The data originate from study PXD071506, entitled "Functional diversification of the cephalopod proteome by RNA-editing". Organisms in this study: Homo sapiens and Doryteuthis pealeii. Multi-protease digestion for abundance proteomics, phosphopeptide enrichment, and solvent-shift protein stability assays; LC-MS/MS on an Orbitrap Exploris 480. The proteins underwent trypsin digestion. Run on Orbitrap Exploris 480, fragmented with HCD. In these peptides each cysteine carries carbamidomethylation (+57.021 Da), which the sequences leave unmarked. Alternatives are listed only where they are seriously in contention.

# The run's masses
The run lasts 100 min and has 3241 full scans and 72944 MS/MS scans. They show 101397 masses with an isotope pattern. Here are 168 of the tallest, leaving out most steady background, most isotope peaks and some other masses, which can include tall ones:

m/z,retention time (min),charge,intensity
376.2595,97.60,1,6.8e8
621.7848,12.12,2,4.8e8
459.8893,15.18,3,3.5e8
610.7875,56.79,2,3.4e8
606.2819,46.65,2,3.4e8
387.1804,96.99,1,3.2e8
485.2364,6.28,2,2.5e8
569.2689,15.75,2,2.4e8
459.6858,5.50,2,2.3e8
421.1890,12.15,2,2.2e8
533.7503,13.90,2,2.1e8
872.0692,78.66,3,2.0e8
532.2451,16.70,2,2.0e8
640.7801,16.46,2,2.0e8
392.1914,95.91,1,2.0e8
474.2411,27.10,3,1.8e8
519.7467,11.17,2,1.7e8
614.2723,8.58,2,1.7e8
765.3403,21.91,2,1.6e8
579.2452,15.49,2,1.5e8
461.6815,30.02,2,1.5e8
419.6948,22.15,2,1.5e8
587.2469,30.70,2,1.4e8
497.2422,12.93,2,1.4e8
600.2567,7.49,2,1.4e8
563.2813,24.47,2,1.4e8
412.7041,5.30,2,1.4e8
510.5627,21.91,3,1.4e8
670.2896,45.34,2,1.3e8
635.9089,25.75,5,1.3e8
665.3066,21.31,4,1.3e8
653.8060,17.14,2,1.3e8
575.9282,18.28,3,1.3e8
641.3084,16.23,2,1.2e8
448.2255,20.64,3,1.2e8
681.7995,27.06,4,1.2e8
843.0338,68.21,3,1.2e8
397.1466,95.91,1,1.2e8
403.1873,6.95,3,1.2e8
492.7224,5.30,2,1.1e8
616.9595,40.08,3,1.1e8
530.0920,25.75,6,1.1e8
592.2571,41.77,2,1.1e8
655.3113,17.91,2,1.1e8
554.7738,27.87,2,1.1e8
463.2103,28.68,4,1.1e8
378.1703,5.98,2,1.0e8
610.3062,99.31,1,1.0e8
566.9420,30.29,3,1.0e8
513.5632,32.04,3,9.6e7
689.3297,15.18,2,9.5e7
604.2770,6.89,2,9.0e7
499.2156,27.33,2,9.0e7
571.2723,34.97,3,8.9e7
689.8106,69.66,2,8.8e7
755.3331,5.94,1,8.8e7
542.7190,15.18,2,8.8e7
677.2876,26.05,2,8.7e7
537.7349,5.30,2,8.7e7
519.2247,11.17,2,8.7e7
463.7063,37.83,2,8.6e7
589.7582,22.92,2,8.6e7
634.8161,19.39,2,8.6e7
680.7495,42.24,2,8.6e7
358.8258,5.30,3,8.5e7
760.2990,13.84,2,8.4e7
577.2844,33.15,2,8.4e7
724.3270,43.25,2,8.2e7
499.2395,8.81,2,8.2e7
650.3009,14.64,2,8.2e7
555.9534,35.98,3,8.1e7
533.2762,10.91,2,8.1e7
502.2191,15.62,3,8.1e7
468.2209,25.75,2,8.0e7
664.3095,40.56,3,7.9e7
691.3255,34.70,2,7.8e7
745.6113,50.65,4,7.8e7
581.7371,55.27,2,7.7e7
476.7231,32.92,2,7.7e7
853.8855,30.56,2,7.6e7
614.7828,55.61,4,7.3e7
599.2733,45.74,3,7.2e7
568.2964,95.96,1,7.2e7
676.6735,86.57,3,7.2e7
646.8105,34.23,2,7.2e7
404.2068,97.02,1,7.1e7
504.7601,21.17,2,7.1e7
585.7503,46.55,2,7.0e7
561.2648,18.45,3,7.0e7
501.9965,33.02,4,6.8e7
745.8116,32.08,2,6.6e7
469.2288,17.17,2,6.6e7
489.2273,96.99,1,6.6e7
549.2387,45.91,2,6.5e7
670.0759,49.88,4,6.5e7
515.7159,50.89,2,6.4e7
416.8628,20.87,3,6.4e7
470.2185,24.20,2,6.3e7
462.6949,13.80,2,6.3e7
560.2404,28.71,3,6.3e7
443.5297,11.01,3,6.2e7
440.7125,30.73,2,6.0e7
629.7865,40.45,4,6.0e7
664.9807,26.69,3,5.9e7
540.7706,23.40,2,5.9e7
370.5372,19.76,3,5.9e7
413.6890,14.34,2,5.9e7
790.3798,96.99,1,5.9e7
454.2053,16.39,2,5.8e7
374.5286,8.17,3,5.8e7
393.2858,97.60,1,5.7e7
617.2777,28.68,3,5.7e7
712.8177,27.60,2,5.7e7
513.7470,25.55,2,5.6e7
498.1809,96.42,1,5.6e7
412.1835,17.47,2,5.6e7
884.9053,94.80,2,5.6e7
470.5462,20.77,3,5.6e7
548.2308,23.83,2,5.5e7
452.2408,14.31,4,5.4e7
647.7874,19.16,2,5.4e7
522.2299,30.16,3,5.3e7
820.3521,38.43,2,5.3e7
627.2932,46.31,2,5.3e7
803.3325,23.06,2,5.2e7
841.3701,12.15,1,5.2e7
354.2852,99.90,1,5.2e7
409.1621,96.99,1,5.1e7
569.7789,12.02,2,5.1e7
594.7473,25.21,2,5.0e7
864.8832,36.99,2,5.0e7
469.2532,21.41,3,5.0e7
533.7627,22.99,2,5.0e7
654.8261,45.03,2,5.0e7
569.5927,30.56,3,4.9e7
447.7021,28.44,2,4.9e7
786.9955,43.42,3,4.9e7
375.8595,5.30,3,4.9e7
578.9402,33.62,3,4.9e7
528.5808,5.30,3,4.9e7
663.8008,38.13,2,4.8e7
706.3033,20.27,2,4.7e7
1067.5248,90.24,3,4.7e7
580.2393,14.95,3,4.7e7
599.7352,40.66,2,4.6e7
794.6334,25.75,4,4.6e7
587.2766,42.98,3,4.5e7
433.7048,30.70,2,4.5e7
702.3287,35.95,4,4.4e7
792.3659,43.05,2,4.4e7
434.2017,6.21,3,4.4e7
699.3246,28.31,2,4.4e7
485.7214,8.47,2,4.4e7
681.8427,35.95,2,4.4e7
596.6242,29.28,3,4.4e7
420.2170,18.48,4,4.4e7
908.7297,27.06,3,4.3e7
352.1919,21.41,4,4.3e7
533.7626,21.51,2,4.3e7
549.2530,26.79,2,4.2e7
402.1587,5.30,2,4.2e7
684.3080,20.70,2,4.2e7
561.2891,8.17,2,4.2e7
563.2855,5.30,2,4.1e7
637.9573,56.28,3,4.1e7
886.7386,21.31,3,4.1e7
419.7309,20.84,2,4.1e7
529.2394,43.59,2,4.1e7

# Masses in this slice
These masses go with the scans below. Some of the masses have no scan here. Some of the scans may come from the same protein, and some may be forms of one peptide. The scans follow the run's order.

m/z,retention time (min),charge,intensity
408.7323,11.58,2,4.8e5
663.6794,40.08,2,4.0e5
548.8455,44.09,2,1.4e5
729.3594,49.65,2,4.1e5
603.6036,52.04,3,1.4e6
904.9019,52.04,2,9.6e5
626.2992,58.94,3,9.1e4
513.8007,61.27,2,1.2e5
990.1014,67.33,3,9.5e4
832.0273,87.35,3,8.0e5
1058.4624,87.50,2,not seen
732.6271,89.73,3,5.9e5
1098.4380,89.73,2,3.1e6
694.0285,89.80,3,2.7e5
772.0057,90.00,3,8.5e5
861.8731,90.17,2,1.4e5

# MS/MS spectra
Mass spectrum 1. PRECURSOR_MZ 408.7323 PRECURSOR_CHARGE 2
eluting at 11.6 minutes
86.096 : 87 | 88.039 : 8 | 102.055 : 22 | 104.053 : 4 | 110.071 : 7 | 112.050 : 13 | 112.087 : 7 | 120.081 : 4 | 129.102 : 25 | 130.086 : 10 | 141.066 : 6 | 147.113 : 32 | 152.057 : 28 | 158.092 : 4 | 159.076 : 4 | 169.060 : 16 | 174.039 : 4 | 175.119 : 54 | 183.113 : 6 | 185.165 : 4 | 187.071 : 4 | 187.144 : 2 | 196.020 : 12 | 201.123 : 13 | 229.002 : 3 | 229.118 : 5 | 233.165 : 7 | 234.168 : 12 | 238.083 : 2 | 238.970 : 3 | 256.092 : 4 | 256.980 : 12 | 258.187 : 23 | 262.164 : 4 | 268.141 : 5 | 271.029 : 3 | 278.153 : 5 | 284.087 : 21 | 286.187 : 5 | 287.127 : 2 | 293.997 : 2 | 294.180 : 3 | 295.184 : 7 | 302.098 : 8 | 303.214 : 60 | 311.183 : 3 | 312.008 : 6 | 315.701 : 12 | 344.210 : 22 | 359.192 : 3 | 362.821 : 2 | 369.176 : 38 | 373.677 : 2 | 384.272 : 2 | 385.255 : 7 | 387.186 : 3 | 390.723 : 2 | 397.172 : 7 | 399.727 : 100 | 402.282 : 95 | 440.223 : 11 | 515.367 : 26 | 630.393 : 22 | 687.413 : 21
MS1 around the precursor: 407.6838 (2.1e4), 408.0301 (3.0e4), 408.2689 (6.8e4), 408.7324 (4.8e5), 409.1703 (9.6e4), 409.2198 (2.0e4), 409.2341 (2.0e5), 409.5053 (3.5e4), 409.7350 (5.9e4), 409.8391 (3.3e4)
Fragment matches: 86.096: immonium L/I, 88.039: immonium D, 102.055: a1, 112.087: immonium R-NH3, 158.092: y1-NH3, 159.076: a2, 169.060: b2-H2O, 175.119: y1, 187.071: b2, 201.123: int. DI-CO, 229.118: int. DI, 258.187: y4++, 284.087: b3-H2O, 286.187: y2-NH3, 302.098: b3, 303.214: y2, 315.701: y5++, 344.210: y6++, 384.272: y3-H2O, 385.255: y3-NH3, 397.172: b4-H2O, 399.727: precursor-H2O++, 402.282: y3, 515.367: y4, 630.393: y5, 687.413: y6
Best hit: EGDIVKR [confident]
Protein: ATP synthase F(1) complex subunit alpha, mitochondrial (ATP5F1A, P25705, Homo sapiens)

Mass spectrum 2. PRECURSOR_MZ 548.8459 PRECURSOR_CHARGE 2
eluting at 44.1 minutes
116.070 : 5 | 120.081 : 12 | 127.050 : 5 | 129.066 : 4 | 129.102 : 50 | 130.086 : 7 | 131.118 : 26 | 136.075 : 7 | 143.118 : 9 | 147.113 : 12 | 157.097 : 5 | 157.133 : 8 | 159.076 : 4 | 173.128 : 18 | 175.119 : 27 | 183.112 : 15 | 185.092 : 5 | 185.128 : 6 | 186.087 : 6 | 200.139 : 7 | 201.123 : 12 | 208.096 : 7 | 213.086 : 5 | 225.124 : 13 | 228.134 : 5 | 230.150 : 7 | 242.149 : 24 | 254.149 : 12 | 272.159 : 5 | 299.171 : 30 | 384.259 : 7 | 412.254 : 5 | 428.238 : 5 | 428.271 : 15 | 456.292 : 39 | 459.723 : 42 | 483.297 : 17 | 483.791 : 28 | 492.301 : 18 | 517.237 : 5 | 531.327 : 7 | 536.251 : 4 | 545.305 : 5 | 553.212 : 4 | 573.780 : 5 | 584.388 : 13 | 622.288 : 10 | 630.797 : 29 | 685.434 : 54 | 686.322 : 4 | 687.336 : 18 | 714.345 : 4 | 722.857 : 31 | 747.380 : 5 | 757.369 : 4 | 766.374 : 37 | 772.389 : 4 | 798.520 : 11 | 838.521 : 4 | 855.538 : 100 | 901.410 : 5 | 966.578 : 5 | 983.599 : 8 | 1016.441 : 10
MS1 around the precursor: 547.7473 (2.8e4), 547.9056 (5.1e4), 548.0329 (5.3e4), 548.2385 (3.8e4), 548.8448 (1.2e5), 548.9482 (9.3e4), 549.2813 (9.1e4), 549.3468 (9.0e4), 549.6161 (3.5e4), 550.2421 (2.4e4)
Fragment matches: 175.119: y1, 225.124: b2-NH3, 242.149: b2, 299.171: b3, 384.259: a4, 412.254: b4, 428.271: y8++, 483.297: y9-H2O++, 483.791: y9-NH3++, 492.301: y9++, 685.434: y6, 798.520: y7, 855.538: y8, 966.578: y9-NH3, 983.599: y9
Best hit: LQGLPTALKR [unlikely]; QLGLPTALKR [unlikely]
These differ by one swap of neighbours.

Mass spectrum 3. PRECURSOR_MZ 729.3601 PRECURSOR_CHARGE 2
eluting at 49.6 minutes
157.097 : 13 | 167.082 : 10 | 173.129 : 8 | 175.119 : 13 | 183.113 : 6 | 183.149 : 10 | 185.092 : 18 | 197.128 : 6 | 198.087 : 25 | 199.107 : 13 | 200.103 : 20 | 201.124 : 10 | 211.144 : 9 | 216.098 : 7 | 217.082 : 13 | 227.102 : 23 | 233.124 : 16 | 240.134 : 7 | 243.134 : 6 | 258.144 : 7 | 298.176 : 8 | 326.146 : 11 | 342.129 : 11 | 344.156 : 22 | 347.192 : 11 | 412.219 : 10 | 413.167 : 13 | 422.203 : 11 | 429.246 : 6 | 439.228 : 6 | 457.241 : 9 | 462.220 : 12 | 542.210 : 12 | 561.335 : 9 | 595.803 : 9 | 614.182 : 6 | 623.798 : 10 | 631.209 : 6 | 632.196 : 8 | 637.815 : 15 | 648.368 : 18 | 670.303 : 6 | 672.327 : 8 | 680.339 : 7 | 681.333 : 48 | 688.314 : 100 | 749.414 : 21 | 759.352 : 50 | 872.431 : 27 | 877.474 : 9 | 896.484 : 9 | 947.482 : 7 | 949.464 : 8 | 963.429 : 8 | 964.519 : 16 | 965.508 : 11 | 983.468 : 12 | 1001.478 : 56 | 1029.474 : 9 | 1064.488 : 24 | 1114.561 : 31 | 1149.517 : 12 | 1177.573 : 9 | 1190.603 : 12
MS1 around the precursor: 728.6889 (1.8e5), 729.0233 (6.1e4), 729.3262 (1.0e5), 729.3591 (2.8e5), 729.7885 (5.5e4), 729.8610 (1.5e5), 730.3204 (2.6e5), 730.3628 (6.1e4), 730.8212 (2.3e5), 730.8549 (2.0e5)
Fragment matches: 198.087: b3-H2O, 199.107: int. PE-CO, 200.103: int. AQ, 216.098: b3, 227.102: int. PE, 243.134: int. IE, 258.144: y2-H2O, 326.146: b4-H2O, 342.129: int. PED, 344.156: b4, 347.192: y3, 413.167: int. APED, 429.246: a5, 439.228: b5-H2O, 457.241: b5, 462.220: y4, 542.210: int. PEDAE, 670.303: y6-H2O, 688.314: y6, 759.352: y7, 872.431: y8, 983.468: y9-H2O, 1001.478: y9, 1114.561: y10
Best hit: GSAQIELAPEDAEK [confident]
Protein: Vesicle-fusing ATPase (nsf, O46136, Doryteuthis pealeii)

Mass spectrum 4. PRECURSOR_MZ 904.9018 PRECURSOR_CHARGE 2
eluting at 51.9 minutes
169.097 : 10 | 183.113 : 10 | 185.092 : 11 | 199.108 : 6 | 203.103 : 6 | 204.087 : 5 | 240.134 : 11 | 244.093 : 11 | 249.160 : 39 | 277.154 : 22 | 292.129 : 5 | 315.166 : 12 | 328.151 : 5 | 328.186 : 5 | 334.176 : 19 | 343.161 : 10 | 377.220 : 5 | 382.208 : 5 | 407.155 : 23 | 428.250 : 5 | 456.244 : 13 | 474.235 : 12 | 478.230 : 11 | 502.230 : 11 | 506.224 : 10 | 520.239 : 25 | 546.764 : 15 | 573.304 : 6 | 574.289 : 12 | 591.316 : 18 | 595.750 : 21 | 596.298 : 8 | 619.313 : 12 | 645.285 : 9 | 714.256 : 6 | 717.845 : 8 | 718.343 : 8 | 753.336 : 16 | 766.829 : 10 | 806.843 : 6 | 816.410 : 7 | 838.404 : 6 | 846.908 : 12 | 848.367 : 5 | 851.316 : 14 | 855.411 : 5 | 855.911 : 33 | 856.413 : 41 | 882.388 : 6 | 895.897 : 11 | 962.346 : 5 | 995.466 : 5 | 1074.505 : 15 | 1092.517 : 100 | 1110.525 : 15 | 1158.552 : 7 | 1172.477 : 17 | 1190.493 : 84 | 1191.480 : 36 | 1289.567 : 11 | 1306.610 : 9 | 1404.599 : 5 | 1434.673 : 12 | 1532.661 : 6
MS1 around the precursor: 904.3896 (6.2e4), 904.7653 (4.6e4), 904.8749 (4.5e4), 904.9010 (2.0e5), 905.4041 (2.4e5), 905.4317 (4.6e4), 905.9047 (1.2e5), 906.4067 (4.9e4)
Fragment matches: 244.093: int. GAD, 249.160: a2, 277.154: b2, 292.129: int. YGA, 334.176: b3, 343.161: int. GADV, 407.155: int. YGAD, 502.230: b5-H2O, 520.239: b5, 546.764: y10-H3PO4++, 591.316: a6, 595.750: y10++, 596.298: y11-H3PO4++, 619.313: b6, 645.285: y11++, 714.256: y6, 717.845: y14-H3PO4++, 718.343: y14-H3PO4++ iso1, 753.336: y7-H3PO4, 766.829: y14++, 848.367: y15++, 851.316: y7, 855.911: precursor-H3PO4++, 856.413: precursor-H3PO4++ iso1, 882.388: y8-H3PO4, 895.897: precursor-H2O++, 962.346: y8-H2O, 995.466: y9-H3PO4, 1092.517: y10-H3PO4, 1172.477: y10-H2O, 1190.493: y10, 1289.567: y11, 1306.610: y12-H3PO4, 1404.599: y12, 1434.673: y14-H3PO4
Best hit: LYGADVPIEHRNS[Phospho]NGS [probable]; LYGADVPIEHRNSNGS[Phospho] [unlikely]
The fragments leave the site open.
Protein: G protein-coupled receptor kinase (Q9N2R0, Doryteuthis pealeii)

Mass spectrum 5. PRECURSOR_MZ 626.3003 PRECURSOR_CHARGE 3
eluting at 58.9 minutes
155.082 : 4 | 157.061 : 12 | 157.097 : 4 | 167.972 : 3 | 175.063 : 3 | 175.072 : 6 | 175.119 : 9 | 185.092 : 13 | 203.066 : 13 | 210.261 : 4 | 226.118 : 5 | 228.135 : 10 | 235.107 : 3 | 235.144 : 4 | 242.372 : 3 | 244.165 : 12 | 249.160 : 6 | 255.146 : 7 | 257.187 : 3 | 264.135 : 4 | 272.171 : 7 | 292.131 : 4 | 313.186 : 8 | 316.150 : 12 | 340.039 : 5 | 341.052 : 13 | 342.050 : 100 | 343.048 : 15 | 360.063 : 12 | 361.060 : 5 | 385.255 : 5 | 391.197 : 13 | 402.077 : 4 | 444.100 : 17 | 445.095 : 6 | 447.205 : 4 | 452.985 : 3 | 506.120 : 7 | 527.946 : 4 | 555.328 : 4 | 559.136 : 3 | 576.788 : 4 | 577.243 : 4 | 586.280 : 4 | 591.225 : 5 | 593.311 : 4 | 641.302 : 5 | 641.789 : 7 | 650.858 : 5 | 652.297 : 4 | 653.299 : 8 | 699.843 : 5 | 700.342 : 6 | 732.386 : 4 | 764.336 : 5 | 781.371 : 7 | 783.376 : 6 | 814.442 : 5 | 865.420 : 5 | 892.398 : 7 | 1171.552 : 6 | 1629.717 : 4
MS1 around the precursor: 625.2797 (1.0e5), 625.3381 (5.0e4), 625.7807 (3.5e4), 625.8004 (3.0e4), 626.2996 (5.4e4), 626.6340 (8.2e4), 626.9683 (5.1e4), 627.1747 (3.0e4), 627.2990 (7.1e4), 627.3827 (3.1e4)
Fragment matches: 157.097: y3-H3PO4++, 175.072: a2, 203.066: b2, 244.165: y2, 313.186: y3-H3PO4, 316.150: b3, 391.197: int. YVQ, 555.328: y6-H3PO4, 586.280: y10++, 641.302: y11-H2O++, 641.789: y11-NH3++, 650.858: y12-H3PO4++, 653.299: y6, 699.843: y12++, 700.342: y12++ iso1, 732.386: y13-H3PO4++, 764.336: y7-NH3, 892.398: y8-NH3, 1171.552: y10
Best hit: SDLYVQYVQQGGKS[Phospho]PK [confident]
Protein: Axin (Axn, A0A8E6UHU5, Doryteuthis pealeii)

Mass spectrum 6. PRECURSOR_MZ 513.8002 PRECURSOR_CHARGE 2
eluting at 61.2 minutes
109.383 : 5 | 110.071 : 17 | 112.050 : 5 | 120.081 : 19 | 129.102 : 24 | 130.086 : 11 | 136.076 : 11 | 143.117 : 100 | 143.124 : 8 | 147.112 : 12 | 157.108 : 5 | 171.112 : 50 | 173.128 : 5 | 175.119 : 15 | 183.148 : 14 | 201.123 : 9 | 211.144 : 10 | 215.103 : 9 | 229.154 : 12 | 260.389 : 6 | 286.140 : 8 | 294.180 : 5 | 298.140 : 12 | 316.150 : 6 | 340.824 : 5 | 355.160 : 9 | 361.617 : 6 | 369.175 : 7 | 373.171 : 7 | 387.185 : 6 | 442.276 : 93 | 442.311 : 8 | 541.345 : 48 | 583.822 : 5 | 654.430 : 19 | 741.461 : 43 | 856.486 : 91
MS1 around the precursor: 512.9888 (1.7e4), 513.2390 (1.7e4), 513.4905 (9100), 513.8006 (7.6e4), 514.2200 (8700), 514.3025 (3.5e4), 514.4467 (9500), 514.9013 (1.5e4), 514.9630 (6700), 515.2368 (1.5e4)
Fragment matches: 143.117: a2, 157.108: y1-H2O, 171.112: b2, 173.128: int. SL-CO, 175.119: y1, 183.148: int. PI-CO, 201.123: int. SL, 211.144: int. PI, 215.103: int. VD, 286.140: b3, 298.140: int. DSL-H2O, 316.150: int. DSL, 355.160: b4-H2O, 373.171: b4, 442.276: y4, 541.345: y5, 654.430: y6, 741.461: y7, 856.486: y8
Best hit: AVDSLVPIGR [probable]
Protein: ATP synthase F(1) complex subunit alpha, mitochondrial (ATP5F1A, P25705, Homo sapiens)

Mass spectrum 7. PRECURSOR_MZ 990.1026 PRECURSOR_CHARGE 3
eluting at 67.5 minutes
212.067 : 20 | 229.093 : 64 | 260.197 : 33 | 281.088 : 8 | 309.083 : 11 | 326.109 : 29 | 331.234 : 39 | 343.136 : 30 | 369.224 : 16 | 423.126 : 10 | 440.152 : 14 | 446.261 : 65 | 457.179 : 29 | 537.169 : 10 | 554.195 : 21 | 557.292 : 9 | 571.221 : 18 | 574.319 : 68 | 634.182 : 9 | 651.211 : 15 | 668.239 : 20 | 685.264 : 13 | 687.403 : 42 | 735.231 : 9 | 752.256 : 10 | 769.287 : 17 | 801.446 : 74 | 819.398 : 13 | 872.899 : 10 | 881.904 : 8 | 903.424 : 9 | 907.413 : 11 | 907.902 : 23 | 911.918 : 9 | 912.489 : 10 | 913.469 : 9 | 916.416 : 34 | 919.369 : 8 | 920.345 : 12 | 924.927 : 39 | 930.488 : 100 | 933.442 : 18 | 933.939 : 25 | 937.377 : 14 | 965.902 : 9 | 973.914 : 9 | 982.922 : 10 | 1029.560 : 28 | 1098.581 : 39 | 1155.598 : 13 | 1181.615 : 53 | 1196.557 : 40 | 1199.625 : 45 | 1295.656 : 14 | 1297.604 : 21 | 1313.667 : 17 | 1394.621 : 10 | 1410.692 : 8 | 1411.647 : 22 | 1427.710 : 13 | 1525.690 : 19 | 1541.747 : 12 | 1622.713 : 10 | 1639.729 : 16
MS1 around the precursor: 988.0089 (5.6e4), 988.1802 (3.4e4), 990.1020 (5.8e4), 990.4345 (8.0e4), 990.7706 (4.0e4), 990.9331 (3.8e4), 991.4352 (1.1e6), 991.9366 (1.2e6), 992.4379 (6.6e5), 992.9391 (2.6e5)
Fragment matches: no ion series assigned
Best hit: not identified

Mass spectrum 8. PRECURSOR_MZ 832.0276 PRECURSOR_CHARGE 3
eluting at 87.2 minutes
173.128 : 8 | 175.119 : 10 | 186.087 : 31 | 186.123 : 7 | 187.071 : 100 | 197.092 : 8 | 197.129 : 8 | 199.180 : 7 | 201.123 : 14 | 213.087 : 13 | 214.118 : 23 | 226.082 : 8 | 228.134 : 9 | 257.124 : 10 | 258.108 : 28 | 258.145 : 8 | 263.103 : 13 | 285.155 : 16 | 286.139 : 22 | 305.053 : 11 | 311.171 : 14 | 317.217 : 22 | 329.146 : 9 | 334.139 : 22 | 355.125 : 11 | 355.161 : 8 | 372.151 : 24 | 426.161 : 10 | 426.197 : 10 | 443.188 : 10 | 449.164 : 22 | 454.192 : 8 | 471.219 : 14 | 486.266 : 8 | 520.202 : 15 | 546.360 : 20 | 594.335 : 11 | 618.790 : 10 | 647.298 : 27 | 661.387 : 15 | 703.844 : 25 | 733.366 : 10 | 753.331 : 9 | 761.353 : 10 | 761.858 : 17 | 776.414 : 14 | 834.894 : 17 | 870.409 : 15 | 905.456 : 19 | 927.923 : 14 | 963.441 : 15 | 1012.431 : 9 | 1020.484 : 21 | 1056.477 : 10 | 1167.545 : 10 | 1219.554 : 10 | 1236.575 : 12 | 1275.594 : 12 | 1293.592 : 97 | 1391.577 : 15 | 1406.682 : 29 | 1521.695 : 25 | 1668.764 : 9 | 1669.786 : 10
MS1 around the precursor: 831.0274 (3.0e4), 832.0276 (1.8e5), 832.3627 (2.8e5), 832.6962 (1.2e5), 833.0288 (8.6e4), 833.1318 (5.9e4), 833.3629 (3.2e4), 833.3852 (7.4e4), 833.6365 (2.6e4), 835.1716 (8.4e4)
Fragment matches: 186.087: int. NA, 186.123: int. KG, 187.071: b2, 214.118: int. VN, 257.124: int. NAA, 258.108: int. AAD, 258.145: a3, 263.103: int. FD, 285.155: int. VNA, 286.139: b3, 317.217: y3, 329.146: int. AADA, 334.139: int. DAF, 372.151: int. NAAD, 449.164: int. DAFD, 454.192: b5-NH3, 471.219: b5, 546.360: y5, 618.790: y11-H3PO4++, 647.298: y12-H3PO4++, 661.387: y6, 703.844: y13-H3PO4++, 761.353: y14-H3PO4++, 761.858: y14-H3PO4++ iso1, 776.414: y7, 834.894: y15-H3PO4++, 870.409: y16-H3PO4++, 905.456: y8, 927.923: y17-H3PO4++, 963.441: y18-H3PO4++, 1012.431: y18++, 1020.484: y9, 1167.545: y10, 1236.575: y11-H3PO4, 1293.592: y12-H3PO4, 1391.577: y12, 1406.682: y13-H3PO4, 1521.695: y14-H3PO4, 1668.764: y15-H3PO4
Best hit: GEVNAADAFDIGS[Phospho]FDEDDTKGIK [confident]
Protein: G protein-coupled receptor kinase (Q9N2R0, Doryteuthis pealeii)

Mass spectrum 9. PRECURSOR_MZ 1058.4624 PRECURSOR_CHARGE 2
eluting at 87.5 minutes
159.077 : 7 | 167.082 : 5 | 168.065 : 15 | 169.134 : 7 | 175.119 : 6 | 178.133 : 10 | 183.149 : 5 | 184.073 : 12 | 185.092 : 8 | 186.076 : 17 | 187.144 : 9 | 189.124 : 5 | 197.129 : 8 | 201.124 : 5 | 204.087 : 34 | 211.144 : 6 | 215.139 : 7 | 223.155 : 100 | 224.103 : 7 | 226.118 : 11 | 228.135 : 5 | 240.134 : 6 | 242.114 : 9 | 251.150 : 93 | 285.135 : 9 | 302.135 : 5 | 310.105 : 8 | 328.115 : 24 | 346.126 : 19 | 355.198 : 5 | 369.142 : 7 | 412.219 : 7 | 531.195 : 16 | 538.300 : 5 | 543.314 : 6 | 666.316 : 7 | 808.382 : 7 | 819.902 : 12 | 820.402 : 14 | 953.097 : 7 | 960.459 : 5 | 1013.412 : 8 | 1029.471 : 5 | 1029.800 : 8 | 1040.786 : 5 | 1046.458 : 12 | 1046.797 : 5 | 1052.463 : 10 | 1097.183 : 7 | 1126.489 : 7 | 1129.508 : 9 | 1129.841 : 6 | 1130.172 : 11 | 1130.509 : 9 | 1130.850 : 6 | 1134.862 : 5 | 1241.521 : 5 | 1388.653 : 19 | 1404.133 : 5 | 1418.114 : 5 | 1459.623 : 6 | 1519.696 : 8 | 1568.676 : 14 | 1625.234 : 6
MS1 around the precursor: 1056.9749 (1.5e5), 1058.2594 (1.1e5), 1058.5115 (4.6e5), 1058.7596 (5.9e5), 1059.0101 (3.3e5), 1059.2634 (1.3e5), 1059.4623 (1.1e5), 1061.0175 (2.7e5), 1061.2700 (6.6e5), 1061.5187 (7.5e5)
Fragment matches: 159.077: a2, 1013.412: y9, 1126.489: y10, 1241.521: y11, 1459.623: y13
Best hit: GEVNAADAFDIGSFDEDDTK [possible]
Protein: G protein-coupled receptor kinase (Q9N2R0, Doryteuthis pealeii), if the peptide is right

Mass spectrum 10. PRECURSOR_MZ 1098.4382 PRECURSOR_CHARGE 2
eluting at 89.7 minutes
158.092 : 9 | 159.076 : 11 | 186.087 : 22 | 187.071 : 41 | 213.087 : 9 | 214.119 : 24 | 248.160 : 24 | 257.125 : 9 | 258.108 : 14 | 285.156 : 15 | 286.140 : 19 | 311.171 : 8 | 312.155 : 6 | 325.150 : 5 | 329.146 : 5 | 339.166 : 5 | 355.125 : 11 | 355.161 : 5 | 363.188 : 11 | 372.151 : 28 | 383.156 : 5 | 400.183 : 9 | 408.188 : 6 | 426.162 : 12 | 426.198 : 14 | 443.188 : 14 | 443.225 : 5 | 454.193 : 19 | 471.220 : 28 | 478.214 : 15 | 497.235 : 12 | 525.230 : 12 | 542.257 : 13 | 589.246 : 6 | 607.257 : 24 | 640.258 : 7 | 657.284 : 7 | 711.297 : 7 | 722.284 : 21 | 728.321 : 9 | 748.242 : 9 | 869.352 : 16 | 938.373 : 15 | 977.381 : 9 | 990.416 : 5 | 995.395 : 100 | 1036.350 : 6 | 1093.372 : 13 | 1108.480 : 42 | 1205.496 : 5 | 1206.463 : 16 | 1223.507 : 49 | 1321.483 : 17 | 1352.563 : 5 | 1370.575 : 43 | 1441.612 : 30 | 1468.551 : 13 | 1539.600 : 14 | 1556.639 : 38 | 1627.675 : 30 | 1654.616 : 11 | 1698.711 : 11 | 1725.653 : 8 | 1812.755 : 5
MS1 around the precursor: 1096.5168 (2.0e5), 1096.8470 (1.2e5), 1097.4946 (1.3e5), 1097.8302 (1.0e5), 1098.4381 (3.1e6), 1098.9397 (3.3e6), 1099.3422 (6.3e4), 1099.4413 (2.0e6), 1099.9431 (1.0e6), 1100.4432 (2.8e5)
Against scan 8, this peptide measures about 298.20 Da lighter. Recurring here: scan 8's b2, b3 and b5. Shifted by that mass: that scan's y5 to 248.160 (y2 here), y6 to 363.188 (y3 here), y7 to 478.214 (y4 here), y8 to 607.257 (y5 here), y9 to 722.284 (y6 here).
Fragment matches: 158.092: int. NA-CO, 159.076: a2, 186.087: int. NA, 187.071: b2, 214.119: int. VN, 248.160: y2, 257.125: int. NAA, 258.108: int. AAD, 285.156: int. VNA, 286.140: b3, 329.146: int. AADA, 363.188: y3, 372.151: int. NAAD, 383.156: b4-NH3, 400.183: b4, 443.225: a5, 454.193: b5-NH3, 471.220: b5, 478.214: y4, 525.230: b6-NH3, 542.257: b6, 589.246: y5-H2O, 607.257: y5, 640.258: b7-NH3, 657.284: b7, 711.297: b8-NH3, 722.284: y6, 728.321: b8, 869.352: y7, 938.373: y8-H3PO4, 990.416: b10, 995.395: y9-H3PO4, 1036.350: y8, 1093.372: y9, 1108.480: y10-H3PO4, 1206.463: y10, 1223.507: y11-H3PO4, 1321.483: y11, 1370.575: y12-H3PO4, 1441.612: y13-H3PO4, 1468.551: y12, 1539.600: y13, 1556.639: y14-H3PO4, 1627.675: y15-H3PO4, 1654.616: y14, 1698.711: y16-H3PO4, 1725.653: y15, 1812.755: y17-H3PO4
Best hit: GEVNAADAFDIGS[Phospho]FDEDDTK [confident]
Protein: G protein-coupled receptor kinase (Q9N2R0, Doryteuthis pealeii)

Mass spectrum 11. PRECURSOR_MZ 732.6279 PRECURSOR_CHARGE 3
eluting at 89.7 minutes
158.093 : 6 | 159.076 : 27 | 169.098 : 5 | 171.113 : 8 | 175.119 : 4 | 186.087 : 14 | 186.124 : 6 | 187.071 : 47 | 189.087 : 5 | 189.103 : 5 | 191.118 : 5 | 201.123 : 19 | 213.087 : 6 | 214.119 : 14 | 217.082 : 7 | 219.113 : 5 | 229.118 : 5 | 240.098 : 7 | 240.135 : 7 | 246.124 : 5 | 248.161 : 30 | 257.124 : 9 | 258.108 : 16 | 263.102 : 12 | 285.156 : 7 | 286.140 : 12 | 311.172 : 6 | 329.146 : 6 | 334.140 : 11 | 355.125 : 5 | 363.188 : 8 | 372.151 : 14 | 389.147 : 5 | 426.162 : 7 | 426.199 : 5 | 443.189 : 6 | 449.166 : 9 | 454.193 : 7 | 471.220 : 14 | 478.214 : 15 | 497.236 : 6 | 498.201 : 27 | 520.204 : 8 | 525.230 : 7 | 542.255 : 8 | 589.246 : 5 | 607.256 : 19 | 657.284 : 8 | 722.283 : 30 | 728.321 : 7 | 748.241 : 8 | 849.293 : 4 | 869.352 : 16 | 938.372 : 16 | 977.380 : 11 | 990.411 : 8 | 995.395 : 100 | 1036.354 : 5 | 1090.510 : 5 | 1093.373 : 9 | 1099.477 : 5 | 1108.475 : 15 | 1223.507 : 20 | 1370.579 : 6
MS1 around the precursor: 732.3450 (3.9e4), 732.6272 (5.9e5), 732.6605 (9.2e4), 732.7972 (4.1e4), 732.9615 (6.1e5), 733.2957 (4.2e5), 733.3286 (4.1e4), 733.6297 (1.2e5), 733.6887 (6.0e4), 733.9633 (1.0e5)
Same neutral mass as scan 10, in a different charge state and at about the same time. The peaks in common include scan 10's y2, y3, y4, y5, y6, y7, y8 and y9.
Fragment matches: 158.093: int. NA-CO, 159.076: a2, 171.113: int. IG, 186.087: int. NA, 186.124: int. VN-CO, 187.071: b2, 189.087: int. DT-CO, 191.118: int. AF-CO, 201.123: int. EV-CO, 214.119: int. VN, 217.082: int. DT, 219.113: int. AF, 229.118: int. EV, 248.161: y2, 257.124: int. NAA, 258.108: int. AAD, 263.102: int. FD, 285.156: int. VNA, 286.140: b3, 329.146: int. AADA, 334.140: int. DAF, 363.188: y3, 372.151: int. NAAD, 449.166: int. DAFD, 454.193: b5-NH3, 471.220: b5, 478.214: y4, 498.201: y9-H3PO4++, 525.230: b6-NH3, 542.255: b6, 589.246: y5-H2O, 607.256: y5, 657.284: b7, 722.283: y6, 728.321: b8, 869.352: y7, 938.372: y8-H3PO4, 990.411: b10, 995.395: y9-H3PO4, 1036.354: y8, 1093.373: y9, 1108.475: y10-H3PO4, 1223.507: y11-H3PO4, 1370.579: y12-H3PO4
Best hit: GEVNAADAFDIGS[Phospho]FDEDDTK [confident]
Protein: G protein-coupled receptor kinase (Q9N2R0, Doryteuthis pealeii)

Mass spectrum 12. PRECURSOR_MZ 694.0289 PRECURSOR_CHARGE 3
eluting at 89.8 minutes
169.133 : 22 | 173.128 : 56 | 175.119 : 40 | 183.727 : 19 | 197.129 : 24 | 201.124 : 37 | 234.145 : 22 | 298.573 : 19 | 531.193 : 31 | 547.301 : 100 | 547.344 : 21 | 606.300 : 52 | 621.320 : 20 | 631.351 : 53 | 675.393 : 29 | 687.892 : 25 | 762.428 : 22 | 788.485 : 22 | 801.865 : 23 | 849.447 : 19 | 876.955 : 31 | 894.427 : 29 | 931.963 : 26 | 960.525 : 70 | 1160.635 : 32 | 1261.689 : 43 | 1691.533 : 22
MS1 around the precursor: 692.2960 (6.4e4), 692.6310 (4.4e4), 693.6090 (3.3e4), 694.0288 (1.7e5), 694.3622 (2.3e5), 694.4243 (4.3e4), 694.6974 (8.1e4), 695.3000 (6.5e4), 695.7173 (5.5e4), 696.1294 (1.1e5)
Fragment matches: 173.128: a2, 175.119: y1, 201.124: b2, 547.301: y5, 631.351: y12++, 675.393: y6, 687.892: y13++, 788.485: y7, 931.963: y17-NH3++, 960.525: y9, 1160.635: y11, 1261.689: y12
Best hit: VTQDDFLTSLGDIKPAFGR [confident]
Protein: Vesicle-fusing ATPase (nsf, O46136, Doryteuthis pealeii)

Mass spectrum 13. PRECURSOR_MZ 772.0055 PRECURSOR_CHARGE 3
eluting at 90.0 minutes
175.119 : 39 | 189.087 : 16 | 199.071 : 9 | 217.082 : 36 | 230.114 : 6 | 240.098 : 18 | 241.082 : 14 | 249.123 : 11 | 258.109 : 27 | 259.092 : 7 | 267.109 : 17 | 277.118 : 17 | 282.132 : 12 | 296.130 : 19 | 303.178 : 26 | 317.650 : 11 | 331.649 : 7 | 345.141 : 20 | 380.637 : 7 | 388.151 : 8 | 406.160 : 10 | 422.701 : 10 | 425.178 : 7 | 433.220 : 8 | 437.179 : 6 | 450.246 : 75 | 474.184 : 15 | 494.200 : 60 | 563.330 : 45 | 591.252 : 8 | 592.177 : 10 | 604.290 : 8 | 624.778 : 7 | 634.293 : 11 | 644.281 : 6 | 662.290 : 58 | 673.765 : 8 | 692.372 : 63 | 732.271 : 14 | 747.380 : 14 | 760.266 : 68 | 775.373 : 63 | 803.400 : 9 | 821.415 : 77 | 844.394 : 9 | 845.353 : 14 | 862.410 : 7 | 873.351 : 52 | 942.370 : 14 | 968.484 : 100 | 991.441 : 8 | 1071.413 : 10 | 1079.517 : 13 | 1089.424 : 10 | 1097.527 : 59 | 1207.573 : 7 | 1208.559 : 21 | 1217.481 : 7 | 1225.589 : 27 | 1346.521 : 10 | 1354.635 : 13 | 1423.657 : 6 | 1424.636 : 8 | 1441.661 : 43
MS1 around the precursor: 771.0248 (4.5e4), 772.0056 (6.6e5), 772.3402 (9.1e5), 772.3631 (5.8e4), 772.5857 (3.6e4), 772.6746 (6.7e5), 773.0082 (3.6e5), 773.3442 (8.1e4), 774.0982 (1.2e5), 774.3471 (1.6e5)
Fragment matches: 175.119: y1, 591.252: b5-H3PO4, 662.290: b6-H3PO4, 732.271: a6, 760.266: b6, 775.373: b7-H3PO4, 845.353: a7, 873.351: b7, 968.484: y12-H3PO4, 1423.657: y15-H2O, 1424.636: y15-NH3, 1441.661: y15
Best hit: S[Phospho]LLQS[Phospho]ALDFLAGPGS[Phospho]LGGASGR [possible]; S[Phospho]LLQS[Phospho]ALDFLAGPGSLGGAS[Phospho]GR [unlikely]
The fragments leave the site open.
Protein: Cyclin-G-associated kinase (GAK, O14976, Homo sapiens), if the peptide is right

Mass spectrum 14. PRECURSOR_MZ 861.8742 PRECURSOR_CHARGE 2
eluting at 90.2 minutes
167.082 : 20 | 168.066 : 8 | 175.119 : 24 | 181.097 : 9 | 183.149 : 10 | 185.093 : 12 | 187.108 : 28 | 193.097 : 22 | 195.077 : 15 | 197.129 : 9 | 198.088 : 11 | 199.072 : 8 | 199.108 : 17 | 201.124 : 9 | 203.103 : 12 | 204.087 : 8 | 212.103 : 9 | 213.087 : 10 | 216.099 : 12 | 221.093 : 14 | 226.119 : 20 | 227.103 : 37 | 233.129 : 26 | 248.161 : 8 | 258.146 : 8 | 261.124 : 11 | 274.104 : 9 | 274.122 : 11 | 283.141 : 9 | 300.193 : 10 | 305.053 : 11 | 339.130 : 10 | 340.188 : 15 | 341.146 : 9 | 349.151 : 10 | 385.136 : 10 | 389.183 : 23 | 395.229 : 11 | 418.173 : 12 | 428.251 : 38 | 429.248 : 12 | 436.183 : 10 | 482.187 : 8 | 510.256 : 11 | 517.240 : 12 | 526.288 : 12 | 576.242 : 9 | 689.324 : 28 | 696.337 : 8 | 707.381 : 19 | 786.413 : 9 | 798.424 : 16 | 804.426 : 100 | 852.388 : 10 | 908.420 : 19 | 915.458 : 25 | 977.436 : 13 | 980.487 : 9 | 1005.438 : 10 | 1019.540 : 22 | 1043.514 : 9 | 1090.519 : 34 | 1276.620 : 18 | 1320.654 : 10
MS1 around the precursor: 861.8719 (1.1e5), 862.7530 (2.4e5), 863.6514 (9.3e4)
Fragment matches: 193.097: a2, 221.093: b2, 248.161: y2, 300.193: int. SVI, 349.151: b3, 395.229: y3, 418.173: b4-H2O, 428.251: int. QSVI, 436.183: b4, 510.256: y4, 517.240: b5-H2O, 696.337: y5, 908.420: y7, 977.436: y8-H3PO4, 1090.519: y9-H3PO4, 1276.620: y11-H3PO4
Best hit: GYQSVIS[Phospho]PDWDFTK [confident]
Protein: Vesicle-fusing ATPase (nsf, O46136, Doryteuthis pealeii)

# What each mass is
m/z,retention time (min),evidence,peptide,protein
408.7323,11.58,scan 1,EGDIVKR,ATP5F1A
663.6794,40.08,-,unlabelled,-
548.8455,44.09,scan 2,LQGLPTALKR (only a guess),-
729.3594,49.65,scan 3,GSAQIELAPEDAEK,nsf
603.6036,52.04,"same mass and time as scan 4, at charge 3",LYGADVPIEHRNS[Phospho]NGS (site uncertain),G protein-coupled receptor kinase (Q9N2R0)
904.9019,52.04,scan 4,LYGADVPIEHRNS[Phospho]NGS (site uncertain),G protein-coupled receptor kinase (Q9N2R0)
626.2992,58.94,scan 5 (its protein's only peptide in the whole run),SDLYVQYVQQGGKS[Phospho]PK,Axn (rests on one peptide)
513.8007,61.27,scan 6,AVDSLVPIGR,ATP5F1A
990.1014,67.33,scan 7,unlabelled,-
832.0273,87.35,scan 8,GEVNAADAFDIGS[Phospho]FDEDDTKGIK,G protein-coupled receptor kinase (Q9N2R0)
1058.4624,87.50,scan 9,GEVNAADAFDIGSFDEDDTK (uncertain),"G protein-coupled receptor kinase (Q9N2R0), if the peptide is right"
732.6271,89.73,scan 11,GEVNAADAFDIGS[Phospho]FDEDDTK,G protein-coupled receptor kinase (Q9N2R0)
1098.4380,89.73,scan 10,GEVNAADAFDIGS[Phospho]FDEDDTK,G protein-coupled receptor kinase (Q9N2R0)
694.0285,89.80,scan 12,VTQDDFLTSLGDIKPAFGR,nsf
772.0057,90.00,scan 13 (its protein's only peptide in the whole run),S[Phospho]LLQS[Phospho]ALDFLAGPGS[Phospho]LGGASGR (only a guess),"GAK, if the peptide is right (rests on one peptide)"
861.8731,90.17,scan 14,GYQSVIS[Phospho]PDWDFTK,nsf

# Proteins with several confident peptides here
- Scans 1 and 6: 2 peptides of ATP synthase F(1) complex subunit alpha, mitochondrial (ATP5F1A, P25705, Homo sapiens). These scans cover residues 127-133 and 195-204 of its 553 residues.
- Scans 3, 12 and 14: 3 peptides of Vesicle-fusing ATPase (nsf, O46136, Doryteuthis pealeii). These scans cover residues 61-74, 316-329 and 332-350 of its 600 residues.
- Scans 4, 8, 10 and 11: 3 peptides of G protein-coupled receptor kinase (Q9N2R0, Doryteuthis pealeii). These scans cover residues 479-501 and 674-689 of its 689 residues. Scan 9 may belong here too.